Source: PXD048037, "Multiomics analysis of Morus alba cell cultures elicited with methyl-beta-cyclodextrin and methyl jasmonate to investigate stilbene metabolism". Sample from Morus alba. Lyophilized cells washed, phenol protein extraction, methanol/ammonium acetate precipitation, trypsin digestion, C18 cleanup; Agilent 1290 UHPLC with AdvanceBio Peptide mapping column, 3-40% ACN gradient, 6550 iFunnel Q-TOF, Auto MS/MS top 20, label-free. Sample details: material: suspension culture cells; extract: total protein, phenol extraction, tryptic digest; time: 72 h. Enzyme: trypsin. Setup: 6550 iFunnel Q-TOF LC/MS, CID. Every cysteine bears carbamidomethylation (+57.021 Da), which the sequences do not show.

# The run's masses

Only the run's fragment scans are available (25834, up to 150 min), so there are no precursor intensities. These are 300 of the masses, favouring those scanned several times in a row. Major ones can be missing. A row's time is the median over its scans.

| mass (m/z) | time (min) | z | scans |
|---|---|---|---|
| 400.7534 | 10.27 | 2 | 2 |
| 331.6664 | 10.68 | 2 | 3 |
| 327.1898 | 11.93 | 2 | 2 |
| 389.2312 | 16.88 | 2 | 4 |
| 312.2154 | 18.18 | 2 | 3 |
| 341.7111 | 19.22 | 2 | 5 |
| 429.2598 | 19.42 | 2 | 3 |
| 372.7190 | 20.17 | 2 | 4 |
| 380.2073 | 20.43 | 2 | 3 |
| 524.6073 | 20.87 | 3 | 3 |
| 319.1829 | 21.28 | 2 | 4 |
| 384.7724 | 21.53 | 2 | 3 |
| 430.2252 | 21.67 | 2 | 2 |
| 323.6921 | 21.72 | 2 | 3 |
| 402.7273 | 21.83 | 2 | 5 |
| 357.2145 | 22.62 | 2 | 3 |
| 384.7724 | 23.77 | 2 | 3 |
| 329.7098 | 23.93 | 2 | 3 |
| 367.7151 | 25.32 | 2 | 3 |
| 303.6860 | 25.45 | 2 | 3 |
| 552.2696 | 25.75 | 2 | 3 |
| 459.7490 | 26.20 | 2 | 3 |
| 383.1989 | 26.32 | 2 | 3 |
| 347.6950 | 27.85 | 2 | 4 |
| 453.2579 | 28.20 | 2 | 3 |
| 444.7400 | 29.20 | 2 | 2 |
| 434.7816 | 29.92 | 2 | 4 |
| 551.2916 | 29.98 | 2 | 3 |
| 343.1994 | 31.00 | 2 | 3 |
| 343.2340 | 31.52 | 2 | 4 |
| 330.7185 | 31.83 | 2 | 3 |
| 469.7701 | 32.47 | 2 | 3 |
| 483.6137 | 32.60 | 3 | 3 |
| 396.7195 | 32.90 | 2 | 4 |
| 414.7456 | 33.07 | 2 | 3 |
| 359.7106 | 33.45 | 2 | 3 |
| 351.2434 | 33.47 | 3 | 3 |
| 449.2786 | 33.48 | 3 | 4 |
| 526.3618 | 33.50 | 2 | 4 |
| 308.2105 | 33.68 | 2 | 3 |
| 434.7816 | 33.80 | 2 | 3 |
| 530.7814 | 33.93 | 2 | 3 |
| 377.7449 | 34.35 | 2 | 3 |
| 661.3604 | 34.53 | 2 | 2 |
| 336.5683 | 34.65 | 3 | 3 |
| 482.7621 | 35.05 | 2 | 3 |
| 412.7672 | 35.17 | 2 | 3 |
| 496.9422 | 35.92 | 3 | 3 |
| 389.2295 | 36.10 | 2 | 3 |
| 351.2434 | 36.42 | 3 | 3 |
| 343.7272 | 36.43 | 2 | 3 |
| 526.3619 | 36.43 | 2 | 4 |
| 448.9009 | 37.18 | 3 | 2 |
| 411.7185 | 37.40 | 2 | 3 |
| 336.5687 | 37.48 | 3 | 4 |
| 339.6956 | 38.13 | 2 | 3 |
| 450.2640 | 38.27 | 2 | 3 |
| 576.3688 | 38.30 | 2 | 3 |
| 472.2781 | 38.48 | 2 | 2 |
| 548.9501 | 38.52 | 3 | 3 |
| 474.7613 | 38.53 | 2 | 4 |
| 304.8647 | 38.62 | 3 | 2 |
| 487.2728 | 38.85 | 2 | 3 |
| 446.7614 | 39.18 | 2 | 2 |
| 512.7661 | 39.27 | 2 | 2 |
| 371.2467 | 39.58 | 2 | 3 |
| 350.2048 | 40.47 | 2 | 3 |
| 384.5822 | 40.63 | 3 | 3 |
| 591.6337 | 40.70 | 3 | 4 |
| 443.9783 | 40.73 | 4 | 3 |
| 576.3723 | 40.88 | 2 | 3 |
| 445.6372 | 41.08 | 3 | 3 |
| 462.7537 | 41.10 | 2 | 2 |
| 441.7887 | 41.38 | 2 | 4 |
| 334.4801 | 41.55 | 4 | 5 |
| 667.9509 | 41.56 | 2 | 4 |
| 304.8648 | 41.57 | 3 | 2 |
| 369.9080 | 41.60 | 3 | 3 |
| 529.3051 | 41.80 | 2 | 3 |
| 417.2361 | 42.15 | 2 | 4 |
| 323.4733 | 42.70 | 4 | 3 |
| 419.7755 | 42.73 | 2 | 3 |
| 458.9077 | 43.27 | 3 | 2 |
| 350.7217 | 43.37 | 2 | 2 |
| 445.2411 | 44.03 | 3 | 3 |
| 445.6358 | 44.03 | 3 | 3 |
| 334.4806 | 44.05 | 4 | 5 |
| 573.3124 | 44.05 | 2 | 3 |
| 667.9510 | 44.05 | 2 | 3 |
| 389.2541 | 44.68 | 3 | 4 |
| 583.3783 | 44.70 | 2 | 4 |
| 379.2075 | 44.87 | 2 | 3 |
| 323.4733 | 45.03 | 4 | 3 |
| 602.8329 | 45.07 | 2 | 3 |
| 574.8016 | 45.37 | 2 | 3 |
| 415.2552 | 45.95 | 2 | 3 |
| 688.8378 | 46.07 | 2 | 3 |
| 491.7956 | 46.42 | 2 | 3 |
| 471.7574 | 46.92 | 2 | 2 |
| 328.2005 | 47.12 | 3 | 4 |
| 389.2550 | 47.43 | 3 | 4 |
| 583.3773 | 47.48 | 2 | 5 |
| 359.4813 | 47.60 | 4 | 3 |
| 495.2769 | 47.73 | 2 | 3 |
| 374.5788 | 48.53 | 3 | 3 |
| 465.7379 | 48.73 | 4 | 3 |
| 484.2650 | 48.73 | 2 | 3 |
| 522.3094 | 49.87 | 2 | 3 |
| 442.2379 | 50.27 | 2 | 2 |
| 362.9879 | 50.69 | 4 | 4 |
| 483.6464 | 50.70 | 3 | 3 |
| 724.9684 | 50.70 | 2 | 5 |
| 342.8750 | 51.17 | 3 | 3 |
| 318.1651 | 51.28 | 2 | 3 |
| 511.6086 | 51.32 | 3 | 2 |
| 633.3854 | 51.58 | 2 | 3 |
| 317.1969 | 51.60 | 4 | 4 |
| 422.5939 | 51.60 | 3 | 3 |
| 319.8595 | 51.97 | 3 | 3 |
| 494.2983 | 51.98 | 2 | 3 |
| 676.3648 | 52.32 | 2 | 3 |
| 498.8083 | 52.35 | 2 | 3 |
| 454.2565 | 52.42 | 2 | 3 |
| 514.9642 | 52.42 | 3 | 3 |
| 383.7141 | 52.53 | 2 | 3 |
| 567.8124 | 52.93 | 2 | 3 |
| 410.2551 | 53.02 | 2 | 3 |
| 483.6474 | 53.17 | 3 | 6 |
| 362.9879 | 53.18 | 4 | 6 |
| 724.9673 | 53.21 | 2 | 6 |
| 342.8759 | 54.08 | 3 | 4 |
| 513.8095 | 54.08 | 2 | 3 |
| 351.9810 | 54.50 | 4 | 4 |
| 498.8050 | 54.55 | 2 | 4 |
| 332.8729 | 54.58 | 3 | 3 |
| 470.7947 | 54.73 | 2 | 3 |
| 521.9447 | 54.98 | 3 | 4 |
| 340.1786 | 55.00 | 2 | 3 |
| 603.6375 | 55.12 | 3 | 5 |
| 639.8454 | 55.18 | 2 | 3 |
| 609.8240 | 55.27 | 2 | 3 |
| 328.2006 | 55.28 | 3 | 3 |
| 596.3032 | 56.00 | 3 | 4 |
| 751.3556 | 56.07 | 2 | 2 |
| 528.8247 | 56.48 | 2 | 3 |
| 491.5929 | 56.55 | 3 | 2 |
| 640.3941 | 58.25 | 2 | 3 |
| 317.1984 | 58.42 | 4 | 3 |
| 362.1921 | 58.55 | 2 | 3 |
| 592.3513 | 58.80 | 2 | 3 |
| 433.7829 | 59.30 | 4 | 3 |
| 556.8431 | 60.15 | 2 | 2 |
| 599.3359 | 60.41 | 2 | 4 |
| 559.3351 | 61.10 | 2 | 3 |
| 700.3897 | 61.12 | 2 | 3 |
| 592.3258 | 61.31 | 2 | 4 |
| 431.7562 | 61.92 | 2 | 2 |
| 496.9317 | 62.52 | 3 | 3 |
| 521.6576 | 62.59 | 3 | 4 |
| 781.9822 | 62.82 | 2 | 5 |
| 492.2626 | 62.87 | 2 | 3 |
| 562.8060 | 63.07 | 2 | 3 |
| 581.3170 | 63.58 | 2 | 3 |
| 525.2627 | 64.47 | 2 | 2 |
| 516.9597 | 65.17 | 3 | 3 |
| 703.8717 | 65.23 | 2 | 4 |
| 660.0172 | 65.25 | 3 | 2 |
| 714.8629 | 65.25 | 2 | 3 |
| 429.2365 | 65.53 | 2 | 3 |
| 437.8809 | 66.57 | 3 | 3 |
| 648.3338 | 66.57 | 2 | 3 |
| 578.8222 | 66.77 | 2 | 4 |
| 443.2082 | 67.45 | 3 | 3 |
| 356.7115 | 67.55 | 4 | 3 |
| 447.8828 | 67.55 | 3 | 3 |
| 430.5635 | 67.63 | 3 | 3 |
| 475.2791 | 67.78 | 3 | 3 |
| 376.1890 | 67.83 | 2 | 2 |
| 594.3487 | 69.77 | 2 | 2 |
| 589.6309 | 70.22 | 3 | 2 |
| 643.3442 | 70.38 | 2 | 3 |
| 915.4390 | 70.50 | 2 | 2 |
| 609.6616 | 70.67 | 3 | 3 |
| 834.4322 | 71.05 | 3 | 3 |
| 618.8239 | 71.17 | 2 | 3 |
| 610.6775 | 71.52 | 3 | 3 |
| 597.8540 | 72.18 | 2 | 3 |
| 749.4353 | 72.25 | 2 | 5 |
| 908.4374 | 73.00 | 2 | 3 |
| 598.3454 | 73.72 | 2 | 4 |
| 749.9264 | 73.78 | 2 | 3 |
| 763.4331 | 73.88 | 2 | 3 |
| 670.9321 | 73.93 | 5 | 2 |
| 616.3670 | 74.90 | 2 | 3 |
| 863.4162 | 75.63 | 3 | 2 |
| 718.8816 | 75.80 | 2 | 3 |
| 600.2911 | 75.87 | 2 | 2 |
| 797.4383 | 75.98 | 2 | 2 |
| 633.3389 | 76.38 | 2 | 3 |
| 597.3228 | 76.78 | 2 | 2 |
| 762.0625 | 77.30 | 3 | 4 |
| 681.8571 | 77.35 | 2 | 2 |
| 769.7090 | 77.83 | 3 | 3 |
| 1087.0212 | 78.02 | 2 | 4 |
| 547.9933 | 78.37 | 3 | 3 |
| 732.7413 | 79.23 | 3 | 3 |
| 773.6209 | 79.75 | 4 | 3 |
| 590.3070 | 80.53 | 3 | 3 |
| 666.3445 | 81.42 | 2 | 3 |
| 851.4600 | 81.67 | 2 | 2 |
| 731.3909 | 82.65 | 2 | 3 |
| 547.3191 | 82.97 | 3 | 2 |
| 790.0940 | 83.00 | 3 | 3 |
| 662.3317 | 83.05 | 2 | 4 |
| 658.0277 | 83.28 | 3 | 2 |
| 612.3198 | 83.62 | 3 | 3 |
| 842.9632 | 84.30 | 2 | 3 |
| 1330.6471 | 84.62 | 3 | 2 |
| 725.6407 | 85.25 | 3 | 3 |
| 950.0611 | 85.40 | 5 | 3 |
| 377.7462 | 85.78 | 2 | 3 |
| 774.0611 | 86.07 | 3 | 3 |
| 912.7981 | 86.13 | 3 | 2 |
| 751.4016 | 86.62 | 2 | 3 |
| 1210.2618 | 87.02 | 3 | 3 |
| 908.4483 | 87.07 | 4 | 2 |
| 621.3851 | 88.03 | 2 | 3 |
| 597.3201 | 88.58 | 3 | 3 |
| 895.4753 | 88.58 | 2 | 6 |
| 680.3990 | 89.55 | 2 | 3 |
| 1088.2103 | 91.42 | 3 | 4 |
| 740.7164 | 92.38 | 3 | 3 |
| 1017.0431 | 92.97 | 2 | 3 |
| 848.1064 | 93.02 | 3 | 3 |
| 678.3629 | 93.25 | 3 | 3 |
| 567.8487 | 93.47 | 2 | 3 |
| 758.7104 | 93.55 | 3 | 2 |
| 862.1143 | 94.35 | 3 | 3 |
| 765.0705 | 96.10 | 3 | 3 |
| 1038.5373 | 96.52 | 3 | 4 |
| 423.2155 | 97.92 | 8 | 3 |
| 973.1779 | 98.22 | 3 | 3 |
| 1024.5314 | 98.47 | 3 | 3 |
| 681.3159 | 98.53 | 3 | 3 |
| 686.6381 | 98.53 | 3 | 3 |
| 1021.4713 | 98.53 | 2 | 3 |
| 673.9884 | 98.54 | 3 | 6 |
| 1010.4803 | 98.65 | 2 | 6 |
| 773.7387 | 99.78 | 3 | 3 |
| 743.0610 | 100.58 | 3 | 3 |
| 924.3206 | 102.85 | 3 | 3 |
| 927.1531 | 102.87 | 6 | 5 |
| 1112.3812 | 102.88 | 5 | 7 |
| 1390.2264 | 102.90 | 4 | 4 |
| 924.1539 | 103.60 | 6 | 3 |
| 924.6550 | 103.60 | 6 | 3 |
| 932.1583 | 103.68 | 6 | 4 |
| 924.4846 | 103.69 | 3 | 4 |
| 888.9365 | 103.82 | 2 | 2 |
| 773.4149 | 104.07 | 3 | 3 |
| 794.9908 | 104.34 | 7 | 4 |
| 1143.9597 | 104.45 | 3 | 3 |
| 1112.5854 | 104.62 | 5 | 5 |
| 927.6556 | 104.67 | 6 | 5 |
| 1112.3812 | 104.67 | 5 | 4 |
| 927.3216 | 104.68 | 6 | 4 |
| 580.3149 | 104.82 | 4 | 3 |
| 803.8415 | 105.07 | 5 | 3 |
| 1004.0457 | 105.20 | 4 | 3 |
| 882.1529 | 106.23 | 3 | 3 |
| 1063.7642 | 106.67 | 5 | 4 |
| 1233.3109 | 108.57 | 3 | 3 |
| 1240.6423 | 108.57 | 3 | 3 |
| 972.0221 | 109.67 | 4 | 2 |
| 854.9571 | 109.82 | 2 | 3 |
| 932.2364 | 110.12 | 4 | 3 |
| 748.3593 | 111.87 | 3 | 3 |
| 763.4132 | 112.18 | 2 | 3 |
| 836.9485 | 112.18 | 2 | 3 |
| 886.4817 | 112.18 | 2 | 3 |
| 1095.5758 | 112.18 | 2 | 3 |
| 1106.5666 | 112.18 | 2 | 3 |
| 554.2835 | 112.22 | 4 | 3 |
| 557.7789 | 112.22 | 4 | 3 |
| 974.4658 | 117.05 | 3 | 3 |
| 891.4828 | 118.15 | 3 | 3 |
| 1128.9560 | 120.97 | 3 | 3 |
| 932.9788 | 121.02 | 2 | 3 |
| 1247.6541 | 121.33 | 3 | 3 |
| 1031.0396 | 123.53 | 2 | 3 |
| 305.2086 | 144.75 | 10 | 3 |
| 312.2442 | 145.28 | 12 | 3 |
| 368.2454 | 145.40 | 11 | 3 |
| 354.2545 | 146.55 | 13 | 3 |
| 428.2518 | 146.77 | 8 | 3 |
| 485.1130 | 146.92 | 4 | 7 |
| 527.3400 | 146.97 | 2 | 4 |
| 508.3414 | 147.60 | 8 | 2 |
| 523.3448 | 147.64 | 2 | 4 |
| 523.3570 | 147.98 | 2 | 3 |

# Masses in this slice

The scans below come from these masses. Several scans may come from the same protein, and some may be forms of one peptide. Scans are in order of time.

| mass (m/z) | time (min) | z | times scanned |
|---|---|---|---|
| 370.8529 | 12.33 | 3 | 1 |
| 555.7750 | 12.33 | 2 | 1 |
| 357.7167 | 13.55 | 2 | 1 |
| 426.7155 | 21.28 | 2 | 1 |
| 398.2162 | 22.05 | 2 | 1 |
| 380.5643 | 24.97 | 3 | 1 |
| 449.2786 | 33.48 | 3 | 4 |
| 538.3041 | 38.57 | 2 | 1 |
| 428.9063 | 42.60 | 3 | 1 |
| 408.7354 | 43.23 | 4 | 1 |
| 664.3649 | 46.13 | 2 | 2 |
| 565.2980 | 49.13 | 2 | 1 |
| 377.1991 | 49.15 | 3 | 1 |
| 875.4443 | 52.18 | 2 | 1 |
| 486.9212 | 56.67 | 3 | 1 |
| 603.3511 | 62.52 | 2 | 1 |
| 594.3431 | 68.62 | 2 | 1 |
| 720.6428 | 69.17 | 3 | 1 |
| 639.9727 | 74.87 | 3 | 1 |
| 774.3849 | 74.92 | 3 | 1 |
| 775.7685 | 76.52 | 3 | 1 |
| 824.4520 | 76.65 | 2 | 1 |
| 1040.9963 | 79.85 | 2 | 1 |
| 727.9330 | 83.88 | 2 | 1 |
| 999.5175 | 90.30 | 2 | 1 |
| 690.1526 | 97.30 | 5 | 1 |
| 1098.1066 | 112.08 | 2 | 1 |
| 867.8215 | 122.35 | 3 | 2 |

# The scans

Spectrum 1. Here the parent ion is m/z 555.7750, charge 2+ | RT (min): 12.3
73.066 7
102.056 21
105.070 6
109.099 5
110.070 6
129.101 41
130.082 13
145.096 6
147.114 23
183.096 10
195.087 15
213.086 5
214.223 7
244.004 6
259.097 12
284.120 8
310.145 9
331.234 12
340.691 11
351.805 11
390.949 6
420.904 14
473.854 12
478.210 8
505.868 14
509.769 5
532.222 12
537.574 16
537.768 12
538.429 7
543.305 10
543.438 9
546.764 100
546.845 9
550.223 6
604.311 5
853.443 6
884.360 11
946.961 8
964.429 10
First choice: EEATHPDALK (99%)
From: Aquaporin TIP1-1 (L484_022578, W9RIV2, Morus notabilis)
Fragment ions: 546.764 = prec-H2O 2+; 129.101 = y1-H2O; 147.114 = y1; 102.056 = a1; 331.234 = y3; 259.097 = b2; 340.691 = y6 2+; 964.429 = b9; 543.305 = y5; 550.223 = b5-H2O; 110.070 = imm(H); 213.086 = internal PD

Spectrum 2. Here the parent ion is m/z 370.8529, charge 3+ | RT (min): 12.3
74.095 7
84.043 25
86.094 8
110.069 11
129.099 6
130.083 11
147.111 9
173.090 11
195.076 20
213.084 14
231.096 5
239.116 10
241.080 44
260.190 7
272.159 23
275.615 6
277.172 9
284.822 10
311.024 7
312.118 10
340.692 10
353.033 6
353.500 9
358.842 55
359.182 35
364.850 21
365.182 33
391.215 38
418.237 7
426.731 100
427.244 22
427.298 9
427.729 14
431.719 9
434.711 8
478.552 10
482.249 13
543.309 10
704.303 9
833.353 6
Same neutral mass as scan 1, at another charge and at about the same time. The peaks in common include scan 1's y1, y5 and y6 2+.
First choice: EEATHPDALK (99%)
From: Aquaporin TIP1-1 (L484_022578, W9RIV2, Morus notabilis)
Fragment ions: 426.731 = y8 2+; 241.080 = b2-H2O; 391.215 = y7 2+; 365.182 = prec-NH3 3+; 84.043 = imm(E-H2O); 272.159 = y5 2+; 364.850 = prec-H2O 3+; 213.084 = internal PD; 482.249 = y9-H2O 2+; 173.090 = internal AT; 110.069 = imm(H); 284.822 = y8 3+; 340.692 = y6 2+; 543.309 = y5; 312.118 = b3-H2O; 147.111 = y1; 86.094 = imm(L/I); 275.615 = b5-H2O 2+; 833.353 = b8-H2O; 231.096 = a2

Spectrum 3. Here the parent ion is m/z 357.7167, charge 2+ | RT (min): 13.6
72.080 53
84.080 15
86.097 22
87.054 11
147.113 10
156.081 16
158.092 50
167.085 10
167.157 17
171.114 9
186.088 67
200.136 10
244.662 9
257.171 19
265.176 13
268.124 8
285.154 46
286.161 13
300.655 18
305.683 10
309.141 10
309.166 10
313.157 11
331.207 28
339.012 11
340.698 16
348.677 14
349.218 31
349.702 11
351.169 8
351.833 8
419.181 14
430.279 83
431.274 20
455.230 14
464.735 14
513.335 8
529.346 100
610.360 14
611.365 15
First choice: NAVVVGR (80%)
From: Bifunctional protein FolD (L484_009083, W9R8B6, Morus notabilis), if the peptide is right
Fragment ions: 529.346 = y5; 430.279 = y4; 186.088 = b2; 72.080 = imm(V); 158.092 = a2; 285.154 = b3; 331.207 = y3; 265.176 = y5 2+; 87.054 = a1; 171.114 = internal AV

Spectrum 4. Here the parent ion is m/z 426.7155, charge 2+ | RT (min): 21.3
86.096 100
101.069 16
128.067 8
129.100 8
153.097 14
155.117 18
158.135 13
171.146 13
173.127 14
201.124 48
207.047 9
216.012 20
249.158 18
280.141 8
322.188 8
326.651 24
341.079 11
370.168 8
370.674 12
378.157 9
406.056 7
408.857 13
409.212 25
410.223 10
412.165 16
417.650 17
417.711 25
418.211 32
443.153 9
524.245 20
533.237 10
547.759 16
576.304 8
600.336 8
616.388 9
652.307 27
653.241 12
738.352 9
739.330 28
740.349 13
First choice: LSQDSFR (95%)
From: NADH dehydrogenase [ubiquinone] iron-sulfur protein 1 (L484_004948, W9RU22, Morus notabilis)
Fragment ions: 86.096 = imm(L/I); 201.124 = b2; 739.330 = y6; 652.307 = y5; 409.212 = y3; 417.711 = prec-H2O 2+; 326.651 = y5 2+; 524.245 = y4; 101.069 = imm(Q); 173.127 = a2; 370.168 = y6 2+; 322.188 = y2

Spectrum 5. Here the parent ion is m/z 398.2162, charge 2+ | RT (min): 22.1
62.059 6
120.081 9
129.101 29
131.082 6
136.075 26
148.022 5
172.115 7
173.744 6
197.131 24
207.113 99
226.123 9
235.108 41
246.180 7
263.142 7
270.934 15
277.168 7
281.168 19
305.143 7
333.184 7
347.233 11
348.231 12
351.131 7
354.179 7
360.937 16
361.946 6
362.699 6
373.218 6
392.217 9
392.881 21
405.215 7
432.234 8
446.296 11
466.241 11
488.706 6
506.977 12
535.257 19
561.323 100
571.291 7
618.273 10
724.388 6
First choice: AYDVTVK (95%)
From: MD-2-related lipid-recognition domain-containing protein (L484_016908, W9S3M5, Morus notabilis)
Fragment ions: 561.323 = y5; 207.113 = a2; 235.108 = b2; 129.101 = y1-H2O; 136.075 = imm(Y); 281.168 = y5 2+; 347.233 = y3; 446.296 = y4; 246.180 = y2; 354.179 = y6-NH3 2+; 724.388 = y6; 362.699 = y6 2+

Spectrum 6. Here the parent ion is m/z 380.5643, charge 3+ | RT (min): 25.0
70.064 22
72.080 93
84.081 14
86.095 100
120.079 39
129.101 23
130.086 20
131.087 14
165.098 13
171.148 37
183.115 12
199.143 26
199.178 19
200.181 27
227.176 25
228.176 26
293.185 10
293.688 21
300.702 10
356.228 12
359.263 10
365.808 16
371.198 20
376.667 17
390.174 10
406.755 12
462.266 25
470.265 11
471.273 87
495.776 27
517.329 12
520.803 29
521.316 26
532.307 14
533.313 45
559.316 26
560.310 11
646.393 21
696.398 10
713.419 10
First choice: VVEVNPINKK (90%)
From: Prostaglandin E synthase 2 (L484_015996, W9R9U2, Morus notabilis)
Fragment ions: 86.095 = imm(L/I); 72.080 = imm(V); 471.273 = y8 2+; 171.148 = a2; 520.803 = y9 2+; 199.143 = b2; 462.266 = y8-H2O 2+; 129.101 = y1-H2O; 70.064 = imm(P); 130.086 = y1-NH3; 84.081 = imm(K-NH3); 406.755 = y7 2+; 356.228 = internal INK; 696.398 = y6-NH3; 713.419 = y6

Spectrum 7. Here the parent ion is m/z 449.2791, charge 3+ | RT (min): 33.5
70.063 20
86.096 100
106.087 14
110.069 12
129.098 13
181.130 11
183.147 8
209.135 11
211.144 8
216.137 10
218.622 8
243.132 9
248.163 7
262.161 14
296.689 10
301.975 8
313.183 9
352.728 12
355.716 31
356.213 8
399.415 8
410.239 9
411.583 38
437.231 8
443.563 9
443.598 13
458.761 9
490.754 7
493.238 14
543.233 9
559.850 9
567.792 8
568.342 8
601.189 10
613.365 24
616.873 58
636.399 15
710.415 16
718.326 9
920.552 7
First choice: LPSKPLPPAQAVK (99%)
From: Hyaluronan/mRNA-binding protein domain-containing protein (L484_024026, W9RPW5, Morus notabilis)
Fragment ions: 86.096 = imm(L/I); 616.873 = y12 2+; 411.583 = y12 3+; 355.716 = y7 2+; 613.365 = y6; 70.063 = imm(P); 710.415 = y7; 636.399 = b6; 262.161 = b5 2+; 443.598 = prec-NH3 3+; 410.239 = internal PSKP; 313.183 = internal PSK; 568.342 = y11 2+; 211.144 = b2; 183.147 = a2; 920.552 = y9

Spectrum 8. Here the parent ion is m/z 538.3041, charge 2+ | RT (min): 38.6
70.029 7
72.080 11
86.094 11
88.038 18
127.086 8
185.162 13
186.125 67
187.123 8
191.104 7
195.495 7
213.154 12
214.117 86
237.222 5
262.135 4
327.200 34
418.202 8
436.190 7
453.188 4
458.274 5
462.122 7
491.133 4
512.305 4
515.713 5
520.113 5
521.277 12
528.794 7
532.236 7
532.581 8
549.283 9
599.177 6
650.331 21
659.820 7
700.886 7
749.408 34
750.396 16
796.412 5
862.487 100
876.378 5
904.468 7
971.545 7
First choice: NVIVTISSDK (99%)
From: ATP synthase subunit gamma, mitochondrial (L484_007110, W9RZL6, Morus notabilis)
Fragment ions: 862.487 = y8; 214.117 = b2; 186.125 = a2; 327.200 = b3; 650.331 = y6; 88.038 = imm(D); 72.080 = imm(V); 86.094 = imm(L/I); 549.283 = y5; 262.135 = y2

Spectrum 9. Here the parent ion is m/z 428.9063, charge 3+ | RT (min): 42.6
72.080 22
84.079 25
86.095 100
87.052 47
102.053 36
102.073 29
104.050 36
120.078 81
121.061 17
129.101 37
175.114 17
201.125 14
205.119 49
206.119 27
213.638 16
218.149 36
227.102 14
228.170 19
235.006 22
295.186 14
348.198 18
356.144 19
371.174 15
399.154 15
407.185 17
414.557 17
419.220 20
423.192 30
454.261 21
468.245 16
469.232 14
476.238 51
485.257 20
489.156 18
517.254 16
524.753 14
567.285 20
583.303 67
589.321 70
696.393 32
First choice: KVPEELLEEAK (99%)
From: Proteasome subunit alpha type (L484_013680, W9QQK4, Morus notabilis)
Fragment ions: 86.095 = imm(L/I); 589.321 = y5; 583.303 = b5; 476.238 = y4; 129.101 = y1-H2O; 218.149 = y2; 696.393 = b6; 72.080 = imm(V); 454.261 = b4; 485.257 = internal EELL; 228.170 = b2; 356.144 = internal PEE; 469.232 = internal PEEL; 201.125 = y2-NH3

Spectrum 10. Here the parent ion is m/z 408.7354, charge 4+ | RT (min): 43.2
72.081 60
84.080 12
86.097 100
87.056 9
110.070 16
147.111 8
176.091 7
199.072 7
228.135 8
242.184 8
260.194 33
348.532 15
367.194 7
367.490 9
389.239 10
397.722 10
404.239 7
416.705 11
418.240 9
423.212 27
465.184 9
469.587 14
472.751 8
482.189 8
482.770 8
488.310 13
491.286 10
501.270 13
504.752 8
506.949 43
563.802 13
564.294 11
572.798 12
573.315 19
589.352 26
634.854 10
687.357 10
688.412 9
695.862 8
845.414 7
First choice: LLHESAGHVVTVELK (99%)
From: Small nuclear ribonucleoprotein Sm D3 (L484_019213, W9R1C6, Morus notabilis)
Fragment ions: 86.097 = imm(L/I); 72.081 = imm(V); 506.949 = y14 3+; 260.194 = y2; 423.212 = b8 2+; 589.352 = y5; 110.070 = imm(H); 348.532 = b10 3+; 563.802 = b11-H2O 2+; 488.310 = y4; 572.798 = b11 2+; 84.080 = imm(K-NH3); 389.239 = y3; 491.286 = y9 2+; 634.854 = y12 2+; 688.412 = y6; 472.751 = b9 2+; 482.770 = y9-NH3 2+; 147.111 = y1; 242.184 = y2-H2O; 845.414 = b8

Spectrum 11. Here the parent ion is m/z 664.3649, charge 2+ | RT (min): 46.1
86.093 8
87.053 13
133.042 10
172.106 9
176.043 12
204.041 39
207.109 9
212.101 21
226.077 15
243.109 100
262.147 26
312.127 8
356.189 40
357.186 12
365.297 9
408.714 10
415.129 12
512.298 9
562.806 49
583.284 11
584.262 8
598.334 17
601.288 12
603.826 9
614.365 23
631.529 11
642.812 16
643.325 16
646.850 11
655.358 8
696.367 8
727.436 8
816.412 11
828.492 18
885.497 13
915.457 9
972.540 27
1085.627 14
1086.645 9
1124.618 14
First choice: NQISGTIPAAISR (90%)
From: DNA-damage-repair/toleration protein (L484_007962, W9R010, Morus notabilis)
Fragment ions: 243.109 = b2; 356.189 = b3; 972.540 = y10; 262.147 = y2; 614.365 = y6; 828.492 = y8; 598.334 = y12-H2O 2+; 226.077 = b2-NH3; 1085.627 = y11; 885.497 = y9; 87.053 = a1; 601.288 = b6; 583.284 = b6-H2O; 655.358 = prec-H2O 2+; 584.262 = b6-NH3; 86.093 = imm(L/I); 696.367 = b7-H2O; 727.436 = y7

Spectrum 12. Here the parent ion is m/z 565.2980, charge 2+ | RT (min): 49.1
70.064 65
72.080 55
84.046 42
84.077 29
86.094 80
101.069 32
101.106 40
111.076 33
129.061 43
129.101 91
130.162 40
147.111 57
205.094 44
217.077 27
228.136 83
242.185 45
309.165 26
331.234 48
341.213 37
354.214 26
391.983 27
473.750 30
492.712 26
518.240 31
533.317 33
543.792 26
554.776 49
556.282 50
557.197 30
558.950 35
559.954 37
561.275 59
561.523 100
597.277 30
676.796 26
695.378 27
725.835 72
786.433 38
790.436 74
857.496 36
First choice: TNMHLSWIK (85%)
From: DA protein (A0A6C0TJ96, Morus alba)
Fragment ions: 129.101 = y1-H2O; 86.094 = imm(L/I); 147.111 = y1; 556.282 = prec-H2O 2+; 242.185 = y2-H2O; 101.106 = imm(K); 533.317 = y4; 597.277 = b5

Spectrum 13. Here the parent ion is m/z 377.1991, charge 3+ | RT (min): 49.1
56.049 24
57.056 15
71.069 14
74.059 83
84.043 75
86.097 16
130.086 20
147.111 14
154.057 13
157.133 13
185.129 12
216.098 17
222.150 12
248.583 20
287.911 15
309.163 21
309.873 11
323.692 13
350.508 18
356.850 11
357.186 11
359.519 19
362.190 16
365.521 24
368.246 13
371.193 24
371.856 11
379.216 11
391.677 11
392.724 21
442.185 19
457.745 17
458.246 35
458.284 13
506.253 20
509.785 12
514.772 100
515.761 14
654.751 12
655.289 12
First choice: TNMHLSWIK (75%)
From: DA protein (A0A6C0TJ96, Morus alba), if the peptide is right
Fragment ions: 514.772 = y8 2+; 74.059 = y1 2+; 371.193 = prec-H2O 3+; 130.086 = y1-NH3; 506.253 = y8-NH3 2+; 457.745 = y7 2+; 216.098 = b2; 86.097 = imm(L/I); 147.111 = y1; 323.692 = y5 2+

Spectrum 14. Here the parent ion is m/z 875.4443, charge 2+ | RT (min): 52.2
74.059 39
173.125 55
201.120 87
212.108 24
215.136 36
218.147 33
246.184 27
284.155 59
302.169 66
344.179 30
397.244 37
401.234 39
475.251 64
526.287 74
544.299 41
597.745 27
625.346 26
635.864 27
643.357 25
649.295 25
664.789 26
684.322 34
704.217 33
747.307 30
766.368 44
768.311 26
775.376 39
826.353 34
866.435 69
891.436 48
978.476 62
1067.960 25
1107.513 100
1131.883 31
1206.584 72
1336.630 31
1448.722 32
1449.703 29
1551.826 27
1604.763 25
First choice: TISLEVESSDTIDNVK (75%)
Fragment ions: 1107.513 = y10; 526.287 = b5-H2O; 1206.584 = y11; 866.435 = prec-H2O 2+; 302.169 = b3; 475.251 = y4; 978.476 = y9; 284.155 = b3-H2O; 891.436 = y8; 544.299 = b5; 74.059 = a1; 397.244 = b4-H2O; 215.136 = b2; 1448.722 = y13; 246.184 = y2; 625.346 = b6-H2O; 643.357 = b6

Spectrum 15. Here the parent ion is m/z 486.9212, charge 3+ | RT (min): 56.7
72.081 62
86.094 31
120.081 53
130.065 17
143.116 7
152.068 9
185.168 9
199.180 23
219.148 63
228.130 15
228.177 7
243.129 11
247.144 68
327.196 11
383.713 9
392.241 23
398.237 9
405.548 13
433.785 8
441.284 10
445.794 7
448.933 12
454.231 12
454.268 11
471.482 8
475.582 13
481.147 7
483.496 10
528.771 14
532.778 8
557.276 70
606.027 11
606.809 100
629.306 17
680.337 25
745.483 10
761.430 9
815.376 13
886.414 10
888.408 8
First choice: VFVGGLAWETSHR (99%)
From: Glycine-rich RNA-binding, abscisic acid-inducible protein (L484_022564, W9R877, Morus notabilis)
Fragment ions: 606.809 = y11 2+; 557.276 = y10 2+; 247.144 = b2; 219.148 = a2; 72.081 = imm(V); 120.081 = imm(F); 86.094 = imm(L/I); 680.337 = y12 2+; 629.306 = y5; 528.771 = y9 2+; 815.376 = y6; 886.414 = y7

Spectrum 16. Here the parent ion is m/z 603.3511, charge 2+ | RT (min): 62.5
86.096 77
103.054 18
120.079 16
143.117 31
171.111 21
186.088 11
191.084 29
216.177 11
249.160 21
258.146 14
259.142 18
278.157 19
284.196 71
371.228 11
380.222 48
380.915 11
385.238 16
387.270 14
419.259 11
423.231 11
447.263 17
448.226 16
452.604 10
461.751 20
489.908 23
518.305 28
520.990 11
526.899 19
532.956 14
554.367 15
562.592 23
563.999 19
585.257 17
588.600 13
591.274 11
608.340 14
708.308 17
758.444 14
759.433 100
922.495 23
First choice: GIIYPSISSIR (80%)
From: Malic enzyme (L484_023897, W9RFX4, Morus notabilis), if the peptide is right
Fragment ions: 759.433 = y7; 86.096 = imm(L/I); 284.196 = b3; 380.222 = y7 2+; 143.117 = a2; 518.305 = y9 2+; 922.495 = y8; 171.111 = b2; 461.751 = y8 2+; 447.263 = b4

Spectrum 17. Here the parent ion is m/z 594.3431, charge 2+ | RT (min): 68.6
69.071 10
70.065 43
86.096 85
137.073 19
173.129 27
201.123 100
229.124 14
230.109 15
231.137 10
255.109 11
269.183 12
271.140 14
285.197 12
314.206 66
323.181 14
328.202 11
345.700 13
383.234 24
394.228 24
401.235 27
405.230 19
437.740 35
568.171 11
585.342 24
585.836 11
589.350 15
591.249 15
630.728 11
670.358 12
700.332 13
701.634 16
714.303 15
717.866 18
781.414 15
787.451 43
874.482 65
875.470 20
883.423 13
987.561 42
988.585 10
First choice: SLLSPTAIMVR (99%)
From: Red chlorophyll catabolite reductase (L484_011073, W9QU20, Morus notabilis)
Fragment ions: 201.123 = b2; 86.096 = imm(L/I); 314.206 = b3; 874.482 = y8; 70.065 = imm(P); 787.451 = y7; 987.561 = y9; 437.740 = y8 2+; 173.129 = a2; 401.235 = b4; 383.234 = b4-H2O; 585.342 = prec-H2O 2+; 394.228 = y7 2+; 405.230 = y3; 589.350 = y5; 345.700 = y6 2+; 585.836 = prec-NH3 2+

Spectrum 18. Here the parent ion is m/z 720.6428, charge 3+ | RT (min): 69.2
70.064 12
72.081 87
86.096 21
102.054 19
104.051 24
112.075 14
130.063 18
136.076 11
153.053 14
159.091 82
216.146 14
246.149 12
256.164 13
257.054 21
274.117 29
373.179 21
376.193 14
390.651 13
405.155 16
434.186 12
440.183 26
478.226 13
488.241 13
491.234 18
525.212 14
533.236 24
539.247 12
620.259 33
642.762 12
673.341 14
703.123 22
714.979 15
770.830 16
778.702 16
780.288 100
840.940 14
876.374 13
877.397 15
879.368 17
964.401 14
First choice: DKDFELEMSWVCDESNR (90%)
From: Proteasome subunit alpha type (L484_013680, W9QQK4, Morus notabilis)
Fragment ions: 780.288 = y6; 72.081 = imm(V); 159.091 = imm(W); 620.259 = y5; 274.117 = internal SW; 440.183 = y7 2+; 104.051 = imm(M); 86.096 = imm(L/I); 102.054 = imm(E); 879.368 = y7; 770.830 = b12 2+; 877.397 = b7; 376.193 = y3; 390.651 = y6 2+

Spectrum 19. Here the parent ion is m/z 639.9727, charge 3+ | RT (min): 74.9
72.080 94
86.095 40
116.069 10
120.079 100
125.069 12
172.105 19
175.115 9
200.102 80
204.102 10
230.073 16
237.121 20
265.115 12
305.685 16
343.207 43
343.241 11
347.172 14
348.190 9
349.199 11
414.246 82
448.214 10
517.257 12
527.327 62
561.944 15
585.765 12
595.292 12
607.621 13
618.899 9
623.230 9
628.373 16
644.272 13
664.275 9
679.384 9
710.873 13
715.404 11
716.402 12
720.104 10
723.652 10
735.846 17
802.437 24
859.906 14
First choice: no reliable match

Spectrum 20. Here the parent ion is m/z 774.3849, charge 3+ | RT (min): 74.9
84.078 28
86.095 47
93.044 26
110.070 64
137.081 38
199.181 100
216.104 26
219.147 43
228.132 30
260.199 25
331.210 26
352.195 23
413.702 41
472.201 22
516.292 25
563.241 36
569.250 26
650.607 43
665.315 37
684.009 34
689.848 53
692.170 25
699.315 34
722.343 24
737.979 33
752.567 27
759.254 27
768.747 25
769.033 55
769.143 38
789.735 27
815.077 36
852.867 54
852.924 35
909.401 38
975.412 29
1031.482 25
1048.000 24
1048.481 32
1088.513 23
First choice: no confident match

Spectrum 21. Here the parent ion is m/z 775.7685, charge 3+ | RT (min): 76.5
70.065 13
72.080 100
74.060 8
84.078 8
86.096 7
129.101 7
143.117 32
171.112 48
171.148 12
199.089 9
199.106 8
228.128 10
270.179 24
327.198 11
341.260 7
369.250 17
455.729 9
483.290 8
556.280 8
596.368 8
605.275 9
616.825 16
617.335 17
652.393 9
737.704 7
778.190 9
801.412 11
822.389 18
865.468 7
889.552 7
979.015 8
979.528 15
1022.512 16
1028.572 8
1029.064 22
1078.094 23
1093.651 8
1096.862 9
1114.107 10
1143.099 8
First choice: VAVVNLKPGQSPISITINEMSK (90%)
From: Heat shock 70 kDa protein 17 (L484_017703, W9SM97, Morus notabilis)
Fragment ions: 72.080 = imm(V); 171.112 = b2; 143.117 = a2; 270.179 = b3; 1078.094 = y20 2+; 822.389 = y7; 369.250 = b4; 1022.512 = y9; 616.825 = y11 2+; 70.065 = imm(P); 801.412 = y15 2+; 652.393 = b13 2+; 74.060 = y1 2+; 1093.651 = b11; 1028.572 = y19 2+; 979.015 = y18 2+; 596.368 = b6; 483.290 = b5; 129.101 = y1-H2O; 865.468 = y16 2+; 86.096 = imm(L/I)

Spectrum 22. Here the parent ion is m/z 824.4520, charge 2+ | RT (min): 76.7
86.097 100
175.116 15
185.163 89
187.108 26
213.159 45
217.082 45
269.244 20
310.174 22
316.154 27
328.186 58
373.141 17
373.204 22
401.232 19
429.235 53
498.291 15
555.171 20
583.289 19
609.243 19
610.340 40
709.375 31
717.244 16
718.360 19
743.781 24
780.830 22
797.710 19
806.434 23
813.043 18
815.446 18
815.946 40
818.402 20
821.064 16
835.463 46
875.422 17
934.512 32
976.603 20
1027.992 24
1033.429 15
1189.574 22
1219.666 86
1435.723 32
First choice: LVN[Deamidated]TPSTVTIFEAVR (60%)
From: DA protein (A0A6C0TJ96, Morus alba), if the peptide is right
Fragment ions: 86.097 = imm(L/I); 185.163 = a2; 1219.666 = y11; 328.186 = b3; 429.235 = b4; 835.463 = y7; 213.159 = b2; 217.082 = internal N[Deamidated]T; 815.946 = prec-NH3 2+; 610.340 = y11 2+; 1435.723 = y13; 709.375 = y13-H2O 2+; 310.174 = b3-H2O; 815.446 = prec-H2O 2+; 175.116 = y1

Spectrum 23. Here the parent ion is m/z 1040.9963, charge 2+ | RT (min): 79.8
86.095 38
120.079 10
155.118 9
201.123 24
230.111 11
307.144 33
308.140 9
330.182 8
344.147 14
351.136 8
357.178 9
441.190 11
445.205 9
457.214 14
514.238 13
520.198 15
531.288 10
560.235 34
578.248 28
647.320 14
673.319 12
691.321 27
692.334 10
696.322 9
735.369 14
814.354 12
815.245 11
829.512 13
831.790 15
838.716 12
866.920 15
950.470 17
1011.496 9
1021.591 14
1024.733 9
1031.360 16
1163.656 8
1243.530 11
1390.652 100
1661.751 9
First choice: SFDLDLPEDVSQSDLICK (90%)
From: Bifunctional protein FolD (L484_009083, W9R8B6, Morus notabilis)
Fragment ions: 1390.652 = y12; 86.095 = imm(L/I); 560.235 = b5-H2O; 307.144 = y2; 578.248 = b5; 691.321 = b6; 950.470 = y8; 735.369 = y6; 344.147 = internal DLD; 673.319 = b6-H2O; 120.079 = imm(F); 1661.751 = b15; 445.205 = b4-H2O

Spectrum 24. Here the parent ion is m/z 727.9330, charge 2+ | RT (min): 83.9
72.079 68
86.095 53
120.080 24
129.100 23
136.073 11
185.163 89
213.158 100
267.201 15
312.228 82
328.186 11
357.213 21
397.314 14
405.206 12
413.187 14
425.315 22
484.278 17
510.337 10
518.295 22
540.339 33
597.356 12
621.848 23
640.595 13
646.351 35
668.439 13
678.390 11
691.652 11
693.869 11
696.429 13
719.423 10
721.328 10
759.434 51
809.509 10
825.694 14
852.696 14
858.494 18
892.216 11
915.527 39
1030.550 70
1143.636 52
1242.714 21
First choice: VLVLDGVIQLTER (99%)
From: spermidine synthase (L484_027798, W9S1V8, Morus notabilis)
Fragment ions: 213.158 = b2; 185.163 = a2; 312.228 = b3; 1030.550 = y9; 72.079 = imm(V); 86.095 = imm(L/I); 1143.636 = y10; 759.434 = y6; 915.527 = y8; 646.351 = y5; 540.339 = b5; 621.848 = y11 2+; 518.295 = y4; 425.315 = b4; 1242.714 = y11; 858.494 = y7; 397.314 = a4; 696.429 = b7; 405.206 = y3; 597.356 = b6; 328.186 = internal VLD; 678.390 = y12 2+; 809.509 = b8; 719.423 = prec-NH3 2+

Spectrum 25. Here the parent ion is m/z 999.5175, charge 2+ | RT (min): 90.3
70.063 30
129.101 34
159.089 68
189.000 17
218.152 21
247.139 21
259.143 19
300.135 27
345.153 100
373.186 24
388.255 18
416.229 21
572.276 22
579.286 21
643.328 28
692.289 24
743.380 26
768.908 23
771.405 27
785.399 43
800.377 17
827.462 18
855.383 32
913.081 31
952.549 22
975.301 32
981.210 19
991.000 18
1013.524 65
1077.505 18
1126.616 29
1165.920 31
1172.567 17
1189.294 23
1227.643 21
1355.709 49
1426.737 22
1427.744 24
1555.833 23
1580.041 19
First choice: SAWVQAGATIGELYYGIAK (99%)
From: DA protein (A0A6C0TJ96, Morus alba)
Fragment ions: 345.153 = b3; 159.089 = imm(W); 1013.524 = y9; 1355.709 = y13; 129.101 = y1-H2O; 855.383 = b9-NH3; 1126.616 = y10; 643.328 = b6; 1427.744 = y14 iso1; 768.908 = y15-H2O 2+; 572.276 = b5; 1426.737 = y14; 218.152 = y2; 1227.643 = y11; 991.000 = prec-NH3 2+; 827.462 = y7; 388.255 = y4

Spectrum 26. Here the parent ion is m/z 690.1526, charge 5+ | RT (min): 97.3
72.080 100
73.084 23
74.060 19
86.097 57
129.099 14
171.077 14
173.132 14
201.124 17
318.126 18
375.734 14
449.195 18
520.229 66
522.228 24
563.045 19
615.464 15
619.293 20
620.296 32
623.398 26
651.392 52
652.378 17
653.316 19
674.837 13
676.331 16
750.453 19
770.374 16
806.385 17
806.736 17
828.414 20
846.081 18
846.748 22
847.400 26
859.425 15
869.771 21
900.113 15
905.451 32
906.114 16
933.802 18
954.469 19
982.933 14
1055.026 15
First choice: ALRPGGVVCTQAESIWLHMHIIEDIVANCR at M+1 (85%)
From: spermidine synthase (L484_027798, W9S1V8, Morus notabilis)
Fragment ions: 72.080 = imm(V); 520.229 = y4; 86.097 = imm(L/I); 651.392 = b7; 905.451 = b24 3+; 620.296 = y5 iso1; 847.400 = y7; 623.398 = a7; 73.084 = imm(V) iso1; 619.293 = y5; 74.060 = imm(T); 750.453 = b8; 318.126 = y2-NH3; 846.081 = y21 3+; 449.195 = y3; 201.124 = internal SI; 375.734 = b8 2+

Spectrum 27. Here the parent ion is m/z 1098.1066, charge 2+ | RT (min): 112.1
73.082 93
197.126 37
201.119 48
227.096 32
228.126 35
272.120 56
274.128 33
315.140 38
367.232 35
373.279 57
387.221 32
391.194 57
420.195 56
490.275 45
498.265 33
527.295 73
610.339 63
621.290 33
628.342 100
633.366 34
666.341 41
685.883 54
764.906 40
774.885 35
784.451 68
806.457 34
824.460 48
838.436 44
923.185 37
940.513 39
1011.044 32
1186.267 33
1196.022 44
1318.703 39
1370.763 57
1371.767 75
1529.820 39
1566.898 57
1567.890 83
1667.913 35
First choice: VAGWITPVPGGVGPMTVAMLLK at M+1 (60%)
From: Bifunctional protein FolD (L484_009083, W9R8B6, Morus notabilis), if the peptide is right
Fragment ions: 628.342 = b6; 1371.767 = y14 iso1; 527.295 = b5; 610.339 = b6-H2O; 1370.763 = y14; 373.279 = y3; 685.883 = y14 2+; 824.460 = b8; 1667.913 = y17; 806.457 = b8-H2O; 498.265 = internal WITP

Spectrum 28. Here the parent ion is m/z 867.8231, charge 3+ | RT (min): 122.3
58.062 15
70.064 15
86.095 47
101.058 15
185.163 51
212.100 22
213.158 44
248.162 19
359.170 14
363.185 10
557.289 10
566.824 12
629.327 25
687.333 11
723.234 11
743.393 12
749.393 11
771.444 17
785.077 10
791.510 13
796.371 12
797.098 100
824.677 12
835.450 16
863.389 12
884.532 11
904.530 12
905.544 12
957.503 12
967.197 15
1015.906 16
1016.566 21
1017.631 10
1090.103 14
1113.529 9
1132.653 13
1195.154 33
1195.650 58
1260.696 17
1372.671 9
First choice: VIPNFPKPGIMFQDITTLLLDTK (90%)
From: adenine phosphoribosyltransferase (L484_005256, W9QXV7, Morus notabilis)
Fragment ions: 797.098 = y21 3+; 1195.650 = y21 2+ iso1; 185.163 = a2; 86.095 = imm(L/I); 213.158 = b2; 1195.154 = y21 2+; 248.162 = y2; 1260.696 = y11; 70.064 = imm(P); 359.170 = internal PNF; 1132.653 = y10; 566.824 = y10 2+; 904.530 = y8; 1017.631 = y9; 363.185 = y3

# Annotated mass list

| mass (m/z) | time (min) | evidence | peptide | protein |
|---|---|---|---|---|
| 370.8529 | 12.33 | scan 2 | EEATHPDALK | Aquaporin TIP1-1 (W9RIV2) |
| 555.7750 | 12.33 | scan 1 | EEATHPDALK | Aquaporin TIP1-1 (W9RIV2) |
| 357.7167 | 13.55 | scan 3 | NAVVVGR (uncertain) | Bifunctional protein FolD (W9R8B6), if the peptide is right |
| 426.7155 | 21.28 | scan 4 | LSQDSFR | NADH dehydrogenase [ubiquinone] iron-sulfur protein 1 (W9RU22) |
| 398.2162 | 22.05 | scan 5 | AYDVTVK | MD-2-related lipid-recognition domain-containing protein (W9S3M5) |
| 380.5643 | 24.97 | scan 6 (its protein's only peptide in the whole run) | VVEVNPINKK | Prostaglandin E synthase 2 (W9R9U2) (rests on one peptide) |
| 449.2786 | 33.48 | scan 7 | LPSKPLPPAQAVK | Hyaluronan/mRNA-binding protein domain-containing protein (W9RPW5) |
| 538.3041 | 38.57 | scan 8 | NVIVTISSDK | ATP synthase subunit gamma, mitochondrial (W9RZL6) |
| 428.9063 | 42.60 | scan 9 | KVPEELLEEAK | Proteasome subunit alpha type (W9QQK4) |
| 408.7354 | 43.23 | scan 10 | LLHESAGHVVTVELK | Small nuclear ribonucleoprotein Sm D3 (W9R1C6) |
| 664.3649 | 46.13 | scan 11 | NQISGTIPAAISR | DNA-damage-repair/toleration protein (W9R010) |
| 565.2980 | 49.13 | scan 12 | TNMHLSWIK | DA protein (A0A6C0TJ96) |
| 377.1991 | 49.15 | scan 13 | TNMHLSWIK (uncertain) | DA protein (A0A6C0TJ96), if the peptide is right |
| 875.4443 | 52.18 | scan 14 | TISLEVESSDTIDNVK (uncertain) | - |
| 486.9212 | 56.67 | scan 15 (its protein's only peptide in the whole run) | VFVGGLAWETSHR | Glycine-rich RNA-binding, abscisic acid-inducible protein (W9R877) (rests on one peptide) |
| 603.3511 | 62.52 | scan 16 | GIIYPSISSIR (uncertain) | Malic enzyme (W9RFX4), if the peptide is right |
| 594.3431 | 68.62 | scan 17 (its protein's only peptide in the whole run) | SLLSPTAIMVR | Red chlorophyll catabolite reductase (W9QU20) (rests on one peptide) |
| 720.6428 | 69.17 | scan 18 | DKDFELEMSWVCDESNR | Proteasome subunit alpha type (W9QQK4) |
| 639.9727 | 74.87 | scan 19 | unknown | - |
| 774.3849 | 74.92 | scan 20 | unknown | - |
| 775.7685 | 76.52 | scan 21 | VAVVNLKPGQSPISITINEMSK | Heat shock 70 kDa protein 17 (W9SM97) |
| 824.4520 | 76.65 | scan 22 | LVN[Deamidated]TPSTVTIFEAVR (uncertain) | DA protein (A0A6C0TJ96), if the peptide is right |
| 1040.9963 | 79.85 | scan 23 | SFDLDLPEDVSQSDLICK | Bifunctional protein FolD (W9R8B6) |
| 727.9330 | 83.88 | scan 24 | VLVLDGVIQLTER | spermidine synthase (W9S1V8) |
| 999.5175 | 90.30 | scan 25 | SAWVQAGATIGELYYGIAK | DA protein (A0A6C0TJ96) |
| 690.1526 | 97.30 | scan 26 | ALRPGGVVCTQAESIWLHMHIIEDIVANCR at M+1 | spermidine synthase (W9S1V8) |
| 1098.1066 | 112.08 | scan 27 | VAGWITPVPGGVGPMTVAMLLK at M+1 (uncertain) | Bifunctional protein FolD (W9R8B6), if the peptide is right |
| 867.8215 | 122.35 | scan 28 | VIPNFPKPGIMFQDITTLLLDTK | adenine phosphoribosyltransferase (W9QXV7) |

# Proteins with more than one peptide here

- Scans 9 and 18: 2 peptides of Proteasome subunit alpha type (L484_013680, W9QQK4, Morus notabilis). These scans cover residues 206-222 and 226-236 of its 249 residues.
- Scans 12 and 25: 2 peptides of DA protein (A0A6C0TJ96, Morus alba). These scans cover residues 148-166 and 457-465 of its 550 residues. Scans 13 and 22 may belong here too.
- Scans 24 and 26: 2 peptides of spermidine synthase (L484_027798, W9S1V8, Morus notabilis). These scans cover residues 91-103 and 226-255 of its 334 residues.